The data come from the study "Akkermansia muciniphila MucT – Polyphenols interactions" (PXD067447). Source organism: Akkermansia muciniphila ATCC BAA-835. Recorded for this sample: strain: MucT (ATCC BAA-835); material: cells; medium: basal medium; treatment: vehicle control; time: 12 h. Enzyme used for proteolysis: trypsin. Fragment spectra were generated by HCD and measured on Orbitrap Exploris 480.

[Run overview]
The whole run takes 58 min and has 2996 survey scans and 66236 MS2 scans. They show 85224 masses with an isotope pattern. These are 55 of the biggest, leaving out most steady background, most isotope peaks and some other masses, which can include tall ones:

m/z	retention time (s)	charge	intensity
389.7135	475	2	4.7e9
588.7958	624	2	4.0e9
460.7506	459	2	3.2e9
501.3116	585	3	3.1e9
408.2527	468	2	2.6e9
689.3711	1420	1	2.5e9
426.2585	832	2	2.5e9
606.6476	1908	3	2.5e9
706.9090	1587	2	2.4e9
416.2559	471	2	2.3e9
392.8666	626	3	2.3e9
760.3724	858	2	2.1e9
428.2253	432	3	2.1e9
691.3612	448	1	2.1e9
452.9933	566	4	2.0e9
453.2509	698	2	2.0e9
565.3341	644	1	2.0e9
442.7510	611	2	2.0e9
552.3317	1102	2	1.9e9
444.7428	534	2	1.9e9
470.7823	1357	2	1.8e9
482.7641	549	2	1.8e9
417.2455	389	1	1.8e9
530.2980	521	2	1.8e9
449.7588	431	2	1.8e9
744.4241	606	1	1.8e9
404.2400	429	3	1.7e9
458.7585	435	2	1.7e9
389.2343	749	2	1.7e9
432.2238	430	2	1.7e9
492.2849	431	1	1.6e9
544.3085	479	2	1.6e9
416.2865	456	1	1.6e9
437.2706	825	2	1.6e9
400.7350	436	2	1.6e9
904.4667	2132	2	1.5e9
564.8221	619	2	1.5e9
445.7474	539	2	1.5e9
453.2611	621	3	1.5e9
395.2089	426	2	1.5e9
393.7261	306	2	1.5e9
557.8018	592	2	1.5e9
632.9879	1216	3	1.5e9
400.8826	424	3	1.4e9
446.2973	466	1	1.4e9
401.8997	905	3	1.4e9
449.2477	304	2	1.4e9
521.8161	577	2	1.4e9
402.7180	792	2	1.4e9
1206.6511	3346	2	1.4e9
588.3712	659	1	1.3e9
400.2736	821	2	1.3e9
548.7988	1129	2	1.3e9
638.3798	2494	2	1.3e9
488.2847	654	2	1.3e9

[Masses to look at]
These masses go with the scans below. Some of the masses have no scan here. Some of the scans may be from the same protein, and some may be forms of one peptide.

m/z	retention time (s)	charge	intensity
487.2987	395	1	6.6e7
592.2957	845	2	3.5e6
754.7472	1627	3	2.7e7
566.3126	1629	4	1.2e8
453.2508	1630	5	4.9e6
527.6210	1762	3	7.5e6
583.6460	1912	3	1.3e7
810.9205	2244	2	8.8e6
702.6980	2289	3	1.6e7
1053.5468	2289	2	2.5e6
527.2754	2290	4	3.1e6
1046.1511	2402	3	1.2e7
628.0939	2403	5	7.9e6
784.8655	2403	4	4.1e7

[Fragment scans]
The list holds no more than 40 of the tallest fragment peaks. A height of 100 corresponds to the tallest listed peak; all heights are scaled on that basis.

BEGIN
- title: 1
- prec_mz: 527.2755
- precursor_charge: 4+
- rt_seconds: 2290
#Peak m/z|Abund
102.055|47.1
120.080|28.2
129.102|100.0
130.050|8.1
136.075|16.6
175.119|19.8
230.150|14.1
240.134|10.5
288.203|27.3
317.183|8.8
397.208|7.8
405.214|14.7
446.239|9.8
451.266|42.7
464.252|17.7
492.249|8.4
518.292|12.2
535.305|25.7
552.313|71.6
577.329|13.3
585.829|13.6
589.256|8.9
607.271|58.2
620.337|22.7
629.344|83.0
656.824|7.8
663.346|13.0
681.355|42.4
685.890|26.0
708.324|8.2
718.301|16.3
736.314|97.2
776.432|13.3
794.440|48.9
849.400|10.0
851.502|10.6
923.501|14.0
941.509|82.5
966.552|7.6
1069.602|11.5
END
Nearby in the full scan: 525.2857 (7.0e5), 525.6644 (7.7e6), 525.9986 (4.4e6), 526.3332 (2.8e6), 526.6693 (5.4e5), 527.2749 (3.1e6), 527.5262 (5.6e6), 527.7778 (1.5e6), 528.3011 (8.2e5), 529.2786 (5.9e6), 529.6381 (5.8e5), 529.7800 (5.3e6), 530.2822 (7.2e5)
Fragment annotation:
736.314,b6
629.344,y10^2+
941.509,y7
552.313,y4
607.271,b5
794.440,y6
102.055,immonium E
451.266,y3
681.355,y5
120.080,immonium F
288.203,y2
685.890,y11^2+
535.305,y8^2+
620.337,y10-H2O^2+
175.119,y1
464.252,a4
136.075,immonium Y
718.301,b6-H2O
405.214,b3
230.150,a2
923.501,y7-H2O
585.829,y9^2+
776.432,y6-H2O
663.346,y5-H2O
1069.602,y8
240.134,b2-H2O
849.400,b7
589.256,b5-H2O
317.183,int. STK
492.249,b4
708.324,a6
656.824,b11^2+
Peptide: KEFSDELSTKFLETYLR
Assignment confidence: 99%
Not ruled out: none
Protein: Carboxyl-terminal protease (Amuc_1631, B2UM07)

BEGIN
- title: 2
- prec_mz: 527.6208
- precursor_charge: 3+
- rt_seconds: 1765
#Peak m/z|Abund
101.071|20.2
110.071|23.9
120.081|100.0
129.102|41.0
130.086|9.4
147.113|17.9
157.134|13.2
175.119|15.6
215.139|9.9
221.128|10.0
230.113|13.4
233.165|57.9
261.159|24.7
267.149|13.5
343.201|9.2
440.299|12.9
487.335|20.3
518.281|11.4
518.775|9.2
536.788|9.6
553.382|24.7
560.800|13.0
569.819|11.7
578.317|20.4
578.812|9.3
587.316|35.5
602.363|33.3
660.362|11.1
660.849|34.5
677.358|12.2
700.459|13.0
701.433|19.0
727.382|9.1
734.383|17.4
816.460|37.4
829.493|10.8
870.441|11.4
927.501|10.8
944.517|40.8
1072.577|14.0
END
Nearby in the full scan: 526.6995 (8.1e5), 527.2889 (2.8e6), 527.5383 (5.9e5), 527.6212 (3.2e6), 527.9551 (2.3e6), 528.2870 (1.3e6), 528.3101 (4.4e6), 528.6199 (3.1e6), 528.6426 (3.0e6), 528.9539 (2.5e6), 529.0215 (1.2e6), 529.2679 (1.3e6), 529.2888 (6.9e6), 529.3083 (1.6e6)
Fragment annotation:
120.081,immonium F
233.165,a2
944.517,y8
816.460,y7
587.316,y10^2+
660.849,y11^2+
602.363,y5
261.159,b2
487.335,y4
101.071,immonium Q
701.433,y6
734.383,y12^2+
175.119,y1
1072.577,y9
230.113,int. TQ
536.788,y9^2+
Peptide: IFFTQQDVDALKR
Assignment confidence: 99%
Not ruled out: none
Protein: Carboxyl-terminal protease (Amuc_1631, B2UM07)

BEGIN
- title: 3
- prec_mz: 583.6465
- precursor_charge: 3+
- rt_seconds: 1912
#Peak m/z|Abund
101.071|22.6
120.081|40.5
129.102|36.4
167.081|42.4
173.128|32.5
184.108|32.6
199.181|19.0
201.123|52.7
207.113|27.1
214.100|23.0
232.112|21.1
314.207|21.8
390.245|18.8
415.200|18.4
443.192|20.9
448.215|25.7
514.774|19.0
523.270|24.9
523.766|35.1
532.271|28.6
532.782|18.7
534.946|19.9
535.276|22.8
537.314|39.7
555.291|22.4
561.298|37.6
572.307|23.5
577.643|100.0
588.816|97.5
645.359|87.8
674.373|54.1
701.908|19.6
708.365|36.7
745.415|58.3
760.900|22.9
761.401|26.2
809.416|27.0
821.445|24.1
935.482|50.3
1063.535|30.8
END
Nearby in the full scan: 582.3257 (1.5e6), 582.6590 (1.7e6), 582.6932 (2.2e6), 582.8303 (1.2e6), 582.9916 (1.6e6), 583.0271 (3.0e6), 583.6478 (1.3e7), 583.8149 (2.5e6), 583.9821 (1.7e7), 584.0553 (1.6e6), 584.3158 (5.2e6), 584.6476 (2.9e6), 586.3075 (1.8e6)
Fragment annotation:
577.643,parent-H2O^3+
588.816,y9^2+
645.359,y10^2+
745.415,y12^2+
674.373,y5
201.123,int. SL
935.482,y7
120.081,immonium F
537.314,y4
129.102,y1-H2O
523.766,y8-NH3^2+
173.128,int. SL-CO
1063.535,y8
532.271,y8^2+
523.270,y8-H2O^2+
821.445,y6
101.071,a1
555.291,b5-H2O
314.207,int. SLL
232.112,a2
443.192,b4-NH3
701.908,y11^2+
390.245,y3
Peptide: QMSLLLQNFHFSRK
Assignment confidence: 99%
Not ruled out: none
Protein: Carboxyl-terminal protease (Amuc_1631, B2UM07)
Likely co-fragmented peptide: DLKDKGPWTFIDASR (3+, m/z 583.64): y4 448.215, y5 561.298, y6 708.365, y7 809.416

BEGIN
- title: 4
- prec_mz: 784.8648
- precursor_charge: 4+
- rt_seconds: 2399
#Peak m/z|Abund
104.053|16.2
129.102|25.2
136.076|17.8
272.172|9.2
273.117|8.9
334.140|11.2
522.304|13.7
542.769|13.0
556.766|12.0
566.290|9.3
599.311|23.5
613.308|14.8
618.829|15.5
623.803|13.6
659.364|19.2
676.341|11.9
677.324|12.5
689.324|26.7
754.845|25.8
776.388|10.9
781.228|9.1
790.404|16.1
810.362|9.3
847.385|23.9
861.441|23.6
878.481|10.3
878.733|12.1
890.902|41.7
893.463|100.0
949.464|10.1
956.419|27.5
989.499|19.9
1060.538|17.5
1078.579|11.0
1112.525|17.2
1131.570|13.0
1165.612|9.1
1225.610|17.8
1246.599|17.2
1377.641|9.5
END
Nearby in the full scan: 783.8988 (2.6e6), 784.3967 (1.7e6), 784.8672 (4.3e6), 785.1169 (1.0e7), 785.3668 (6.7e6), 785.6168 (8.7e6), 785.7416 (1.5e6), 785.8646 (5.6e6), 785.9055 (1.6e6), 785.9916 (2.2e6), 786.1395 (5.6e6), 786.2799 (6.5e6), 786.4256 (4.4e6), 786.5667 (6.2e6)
Fragment annotation:
890.902,y16^2+
956.419,y17^2+
689.324,y12^2+
754.845,y13^2+
847.385,y15^2+
861.441,y7
989.499,y8
659.364,y5
1225.610,b10
136.076,immonium Y
1060.538,y9
1112.525,b9
1246.599,y11
104.053,immonium M
790.404,y6
613.308,b10^2+
522.304,y4
623.803,y11^2+
1131.570,y10
556.766,b9^2+
949.464,b8
1377.641,y12
810.362,y14-NH3^2+
566.290,y10^2+
273.117,int. SGQ
Peptide: KYGKELDDYLMSGQMMDAAQAMHALYR
Assignment confidence: 99%
Not ruled out: none
Protein: Carboxyl-terminal protease (Amuc_1631, B2UM07)

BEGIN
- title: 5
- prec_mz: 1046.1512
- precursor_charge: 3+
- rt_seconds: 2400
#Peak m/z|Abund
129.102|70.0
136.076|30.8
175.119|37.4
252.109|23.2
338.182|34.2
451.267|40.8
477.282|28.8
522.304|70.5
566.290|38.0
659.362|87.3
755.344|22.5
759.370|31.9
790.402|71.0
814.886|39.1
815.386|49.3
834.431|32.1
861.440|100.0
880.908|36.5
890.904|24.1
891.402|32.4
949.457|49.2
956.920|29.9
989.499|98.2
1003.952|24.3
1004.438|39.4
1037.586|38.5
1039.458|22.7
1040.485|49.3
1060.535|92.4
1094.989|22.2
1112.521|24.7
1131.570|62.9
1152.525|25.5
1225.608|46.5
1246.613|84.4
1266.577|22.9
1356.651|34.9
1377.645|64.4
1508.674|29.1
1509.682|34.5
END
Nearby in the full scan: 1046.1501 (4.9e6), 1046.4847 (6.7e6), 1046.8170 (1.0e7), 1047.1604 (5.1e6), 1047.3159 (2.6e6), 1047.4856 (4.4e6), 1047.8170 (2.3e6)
The same neutral mass as scan 4, at another charge and at about the same time. The peaks in common include scan 4's y6, y7, y8, y9, y10, y10^2+, y12 and y16^2+.
Fragment annotation:
861.440,y7
989.499,y8
1060.535,y9
659.362,y5
790.402,y6
522.304,y4
1377.645,y12
1131.570,y10
815.386,b14^2+ isotope
949.457,b8
1225.608,b10
451.267,y3
814.886,b14^2+
566.290,y10^2+
175.119,y1
1356.651,b11
1509.682,y13 isotope
338.182,y2
891.402,y16^2+ isotope
834.431,b7
136.076,immonium Y
1508.674,y13
477.282,b4
1112.521,b9
1003.952,y18-H2O^2+
890.904,y16^2+
Peptide: KYGKELDDYLMSGQMMDAAQAMHALYR
Assignment confidence: 99%
Not ruled out: none
Protein: Carboxyl-terminal protease (Amuc_1631, B2UM07)

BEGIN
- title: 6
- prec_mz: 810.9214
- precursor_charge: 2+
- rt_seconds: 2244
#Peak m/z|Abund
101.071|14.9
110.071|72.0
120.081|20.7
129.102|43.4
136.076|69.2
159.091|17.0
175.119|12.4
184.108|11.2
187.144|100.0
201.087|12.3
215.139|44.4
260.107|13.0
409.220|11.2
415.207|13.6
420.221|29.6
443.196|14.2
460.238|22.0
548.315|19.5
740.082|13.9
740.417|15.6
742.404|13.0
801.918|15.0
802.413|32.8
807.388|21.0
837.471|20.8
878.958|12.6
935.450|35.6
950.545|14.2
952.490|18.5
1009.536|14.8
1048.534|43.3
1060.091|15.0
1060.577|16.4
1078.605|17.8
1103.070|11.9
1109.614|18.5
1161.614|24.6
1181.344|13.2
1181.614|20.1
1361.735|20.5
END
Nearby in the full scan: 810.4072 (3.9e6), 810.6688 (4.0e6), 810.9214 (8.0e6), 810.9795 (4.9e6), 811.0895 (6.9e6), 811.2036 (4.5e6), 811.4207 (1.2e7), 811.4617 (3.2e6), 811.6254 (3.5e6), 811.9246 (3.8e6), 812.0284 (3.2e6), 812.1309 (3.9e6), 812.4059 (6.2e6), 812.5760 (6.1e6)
Relative to scan 3, the neutral mass is about 128.09 Da lighter. Shifted by that mass: that scan's y4 to 409.220 (y3 here), y7 to 807.388 (y6 here), y8 to 935.450 (y7 here).
Fragment annotation:
110.071,immonium H
1048.534,y8
935.450,y7
802.413,parent-NH3^2+
1161.614,y9
807.388,y6
120.081,immonium F
1361.735,y11
801.918,parent-H2O^2+
101.071,a1
443.196,b4-NH3
260.107,b2
175.119,y1
409.220,y3
Peptide: QMSLLLQNFHFSR
Assignment confidence: 99%
Not ruled out: none
Protein: Carboxyl-terminal protease (Amuc_1631, B2UM07)

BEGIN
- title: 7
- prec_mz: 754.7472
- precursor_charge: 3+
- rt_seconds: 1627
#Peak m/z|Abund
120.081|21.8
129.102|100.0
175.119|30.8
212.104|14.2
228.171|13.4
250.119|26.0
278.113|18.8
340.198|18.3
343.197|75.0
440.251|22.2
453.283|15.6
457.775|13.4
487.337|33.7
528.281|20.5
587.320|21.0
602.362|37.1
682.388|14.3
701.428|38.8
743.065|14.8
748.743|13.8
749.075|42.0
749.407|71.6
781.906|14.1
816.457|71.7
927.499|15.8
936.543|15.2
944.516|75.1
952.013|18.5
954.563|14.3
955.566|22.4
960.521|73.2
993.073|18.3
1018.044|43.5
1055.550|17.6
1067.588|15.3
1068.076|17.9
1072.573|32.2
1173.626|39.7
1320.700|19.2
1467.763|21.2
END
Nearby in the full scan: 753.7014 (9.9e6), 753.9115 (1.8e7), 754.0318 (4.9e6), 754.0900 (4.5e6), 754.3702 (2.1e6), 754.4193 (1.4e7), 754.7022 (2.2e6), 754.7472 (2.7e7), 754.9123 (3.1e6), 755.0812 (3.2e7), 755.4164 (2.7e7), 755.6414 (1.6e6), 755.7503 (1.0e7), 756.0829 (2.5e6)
Against scan 2, the neutral mass is about 681.38 Da heavier. Recurring here: that scan's y1, y4, y5, y6, y7, y8, y9 and y10^2+.
Fragment annotation:
944.516,y8
343.197,b3
960.521,y16^2+
816.457,y7
749.407,parent-NH3^3+ isotope
1018.044,y17^2+
749.075,parent-NH3^3+
1173.626,y10
701.428,y6
602.362,y5
487.337,y4
1072.573,y9
175.119,y1
440.251,b4
120.081,immonium F
1467.763,y12
587.320,y10^2+
528.281,y9-NH3^2+
1320.700,y11
952.013,y16-NH3^2+
340.198,int. PNK
1055.550,y9-NH3
927.499,y8-NH3
453.283,int. PNKI
1067.588,y18^2+
682.388,b6
212.104,int. PN
748.743,parent-H2O^3+
228.171,b2
Peptide: KVDPNKIFFTQQDVDALKR
Assignment confidence: 99%
Not ruled out: none
Protein: Carboxyl-terminal protease (Amuc_1631, B2UM07)

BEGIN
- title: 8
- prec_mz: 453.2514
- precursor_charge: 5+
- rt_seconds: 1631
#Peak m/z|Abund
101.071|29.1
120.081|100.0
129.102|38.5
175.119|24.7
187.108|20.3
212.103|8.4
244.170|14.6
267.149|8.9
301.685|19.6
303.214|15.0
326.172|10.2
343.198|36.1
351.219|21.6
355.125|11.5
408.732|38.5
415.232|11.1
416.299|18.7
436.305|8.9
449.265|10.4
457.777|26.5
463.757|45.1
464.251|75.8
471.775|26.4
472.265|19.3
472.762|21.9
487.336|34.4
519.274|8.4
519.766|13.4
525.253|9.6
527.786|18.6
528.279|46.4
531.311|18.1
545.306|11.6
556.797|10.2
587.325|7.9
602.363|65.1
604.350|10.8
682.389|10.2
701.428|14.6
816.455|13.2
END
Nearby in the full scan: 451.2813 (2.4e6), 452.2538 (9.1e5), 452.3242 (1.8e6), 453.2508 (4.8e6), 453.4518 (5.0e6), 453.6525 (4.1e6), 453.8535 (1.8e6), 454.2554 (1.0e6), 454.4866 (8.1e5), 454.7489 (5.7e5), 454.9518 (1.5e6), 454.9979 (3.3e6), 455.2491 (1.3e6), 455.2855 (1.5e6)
The same neutral mass as scan 7, in a different charge state and at about the same time. The peaks in common include that scan's b3, b6, y1, y4, y5, y6 and y7.
Fragment annotation:
120.081,immonium F
464.251,y8-NH3^2+
602.363,y5
528.279,y9-NH3^2+
463.757,y8-H2O^2+
408.732,y7^2+
343.198,b3
487.336,y4
101.071,immonium Q
471.775,b8^2+
175.119,y1
472.762,y8^2+
351.219,y6^2+
301.685,y5^2+
416.299,y3
527.786,y9-H2O^2+
303.214,y2
701.428,y6
244.170,y4^2+
816.455,y7
545.306,b9^2+
682.389,b6
326.172,b3-NH3
212.103,int. PN
Peptide: KVDPNKIFFTQQDVDALKR
Assignment confidence: 99%
Not ruled out: none
Protein: Carboxyl-terminal protease (Amuc_1631, B2UM07)

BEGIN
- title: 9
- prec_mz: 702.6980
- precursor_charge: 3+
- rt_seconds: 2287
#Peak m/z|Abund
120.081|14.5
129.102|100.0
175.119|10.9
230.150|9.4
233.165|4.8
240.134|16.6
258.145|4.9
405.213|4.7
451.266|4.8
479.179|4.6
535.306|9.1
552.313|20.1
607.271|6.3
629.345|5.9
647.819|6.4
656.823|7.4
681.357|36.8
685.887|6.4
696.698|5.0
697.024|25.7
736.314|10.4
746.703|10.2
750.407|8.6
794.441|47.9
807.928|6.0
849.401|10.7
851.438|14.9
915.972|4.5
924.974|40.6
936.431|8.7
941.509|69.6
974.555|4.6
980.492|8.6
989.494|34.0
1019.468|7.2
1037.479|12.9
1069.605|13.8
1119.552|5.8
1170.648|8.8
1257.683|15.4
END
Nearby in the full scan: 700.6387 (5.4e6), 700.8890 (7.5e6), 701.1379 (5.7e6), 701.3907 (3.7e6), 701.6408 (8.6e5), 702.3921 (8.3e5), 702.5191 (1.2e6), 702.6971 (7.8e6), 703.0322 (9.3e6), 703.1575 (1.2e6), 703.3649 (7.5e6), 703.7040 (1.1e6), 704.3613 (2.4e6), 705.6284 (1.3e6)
The same neutral mass as scan 1, in a different charge state and at about the same time. Recurring here: scan 1's y4, y5, y6, y7, y8, y8^2+, y10^2+ and y11^2+.
Fragment annotation:
941.509,y7
794.441,y6
924.974,y15^2+
681.357,y5
989.494,y16^2+
697.024,parent-NH3^3+
552.313,y4
240.134,b2-H2O
1257.683,y10
851.438,y14^2+
120.081,immonium F
1069.605,y8
1037.479,b9
175.119,y1
849.401,b7
736.314,b6
230.150,a2
535.306,y8^2+
1170.648,y9
936.431,b8
980.492,y16-H2O^2+
750.407,y12^2+
656.823,b11^2+
1019.468,b9-H2O
647.819,b11-H2O^2+
685.887,y11^2+
607.271,b5
807.928,y13^2+
629.345,y10^2+
696.698,parent-H2O^3+
258.145,b2
451.266,y3
405.213,b3
479.179,int. EFSD
915.972,y15-H2O^2+
Peptide: KEFSDELSTKFLETYLR
Assignment confidence: 99%
Not ruled out: none
Protein: Carboxyl-terminal protease (Amuc_1631, B2UM07)

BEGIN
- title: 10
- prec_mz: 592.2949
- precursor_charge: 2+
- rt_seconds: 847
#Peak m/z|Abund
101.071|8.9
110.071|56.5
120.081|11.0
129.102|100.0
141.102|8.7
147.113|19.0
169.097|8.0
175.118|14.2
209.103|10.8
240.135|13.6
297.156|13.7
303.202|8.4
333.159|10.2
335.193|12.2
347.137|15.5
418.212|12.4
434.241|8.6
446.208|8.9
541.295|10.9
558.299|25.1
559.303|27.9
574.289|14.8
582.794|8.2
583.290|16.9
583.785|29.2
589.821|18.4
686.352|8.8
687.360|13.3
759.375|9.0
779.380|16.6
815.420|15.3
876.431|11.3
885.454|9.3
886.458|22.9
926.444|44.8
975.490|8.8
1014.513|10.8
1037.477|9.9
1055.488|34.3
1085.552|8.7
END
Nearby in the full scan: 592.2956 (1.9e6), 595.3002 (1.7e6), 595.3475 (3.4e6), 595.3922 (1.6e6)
Relative to scan 9, this peptide measures about 922.50 Da lighter. Recurring here: that scan's b9. Moved by the same mass: scan 9's y8 to 147.113 (y1 here), y10 to 335.193 (y3 here).
Fragment annotation:
129.102,y1-H2O
926.444,y8
1055.488,y9
583.785,parent-NH3^2+
559.303,y5-H2O
147.113,y1
583.290,parent-H2O^2+
779.380,y7
240.135,b2-H2O
335.193,y3
120.081,immonium F
1037.477,b9
Peptide: KEFSDELSTK
Assignment confidence: 99%
Not ruled out: none
Protein: Carboxyl-terminal protease (Amuc_1631, B2UM07)

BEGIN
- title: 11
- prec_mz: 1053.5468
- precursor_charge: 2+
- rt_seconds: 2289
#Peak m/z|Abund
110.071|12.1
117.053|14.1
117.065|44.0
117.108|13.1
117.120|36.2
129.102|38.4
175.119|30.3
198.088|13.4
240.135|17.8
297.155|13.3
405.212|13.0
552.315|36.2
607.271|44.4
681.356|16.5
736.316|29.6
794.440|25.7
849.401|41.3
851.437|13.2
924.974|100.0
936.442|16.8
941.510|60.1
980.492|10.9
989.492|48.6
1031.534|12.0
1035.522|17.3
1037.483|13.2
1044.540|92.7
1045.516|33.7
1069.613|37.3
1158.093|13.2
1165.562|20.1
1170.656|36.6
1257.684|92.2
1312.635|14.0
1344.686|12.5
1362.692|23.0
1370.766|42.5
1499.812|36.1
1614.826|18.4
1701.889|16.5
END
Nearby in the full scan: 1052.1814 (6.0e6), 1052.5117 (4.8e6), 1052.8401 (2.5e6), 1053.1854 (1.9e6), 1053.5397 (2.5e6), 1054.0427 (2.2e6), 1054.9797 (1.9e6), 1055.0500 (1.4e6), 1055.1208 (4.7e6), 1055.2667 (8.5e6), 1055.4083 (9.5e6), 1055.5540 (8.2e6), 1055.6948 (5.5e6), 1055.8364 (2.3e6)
Same neutral mass as scan 1, in a different charge state and at about the same time. Shared peaks include scan 1's b6, b7, y1, y4, y5, y6, y7 and y8.
Fragment annotation:
924.974,y15^2+
1044.540,parent-H2O^2+
1257.684,y10
941.510,y7
989.492,y16^2+
607.271,b5
1370.766,y11
849.401,b7
1069.613,y8
1170.656,y9
552.315,y4
1499.812,y12
175.119,y1
736.316,b6
794.440,y6
1165.562,b10
1614.826,y13
240.135,b2-H2O
936.442,b8
1701.889,y14
681.356,y5
1312.635,b11
1037.483,b9
851.437,y14^2+
405.212,b3
980.492,y16-H2O^2+
Peptide: KEFSDELSTKFLETYLR
Assignment confidence: 99%
Not ruled out: none
Protein: Carboxyl-terminal protease (Amuc_1631, B2UM07)

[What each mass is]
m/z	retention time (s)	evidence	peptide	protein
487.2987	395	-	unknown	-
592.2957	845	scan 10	KEFSDELSTK	Carboxyl-terminal protease (B2UM07)
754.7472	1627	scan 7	KVDPNKIFFTQQDVDALKR	Carboxyl-terminal protease (B2UM07)
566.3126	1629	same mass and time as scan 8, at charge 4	KVDPNKIFFTQQDVDALKR	Carboxyl-terminal protease (B2UM07)
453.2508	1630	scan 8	KVDPNKIFFTQQDVDALKR	Carboxyl-terminal protease (B2UM07)
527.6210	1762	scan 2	IFFTQQDVDALKR	Carboxyl-terminal protease (B2UM07)
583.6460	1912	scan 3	QMSLLLQNFHFSRK	Carboxyl-terminal protease (B2UM07)
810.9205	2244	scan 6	QMSLLLQNFHFSR	Carboxyl-terminal protease (B2UM07)
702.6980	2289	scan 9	KEFSDELSTKFLETYLR	Carboxyl-terminal protease (B2UM07)
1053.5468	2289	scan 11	KEFSDELSTKFLETYLR	Carboxyl-terminal protease (B2UM07)
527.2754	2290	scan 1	KEFSDELSTKFLETYLR	Carboxyl-terminal protease (B2UM07)
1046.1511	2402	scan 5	KYGKELDDYLMSGQMMDAAQAMHALYR	Carboxyl-terminal protease (B2UM07)
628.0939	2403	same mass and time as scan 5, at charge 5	KYGKELDDYLMSGQMMDAAQAMHALYR	Carboxyl-terminal protease (B2UM07)
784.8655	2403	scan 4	KYGKELDDYLMSGQMMDAAQAMHALYR	Carboxyl-terminal protease (B2UM07)

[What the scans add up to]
- Scans 1, 2, 3, 4, 5, 6, 7, 8, 9, 10 and 11: 7 peptides of Carboxyl-terminal protease (Amuc_1631, B2UM07). These scans cover residues 47-122 of its 748 residues.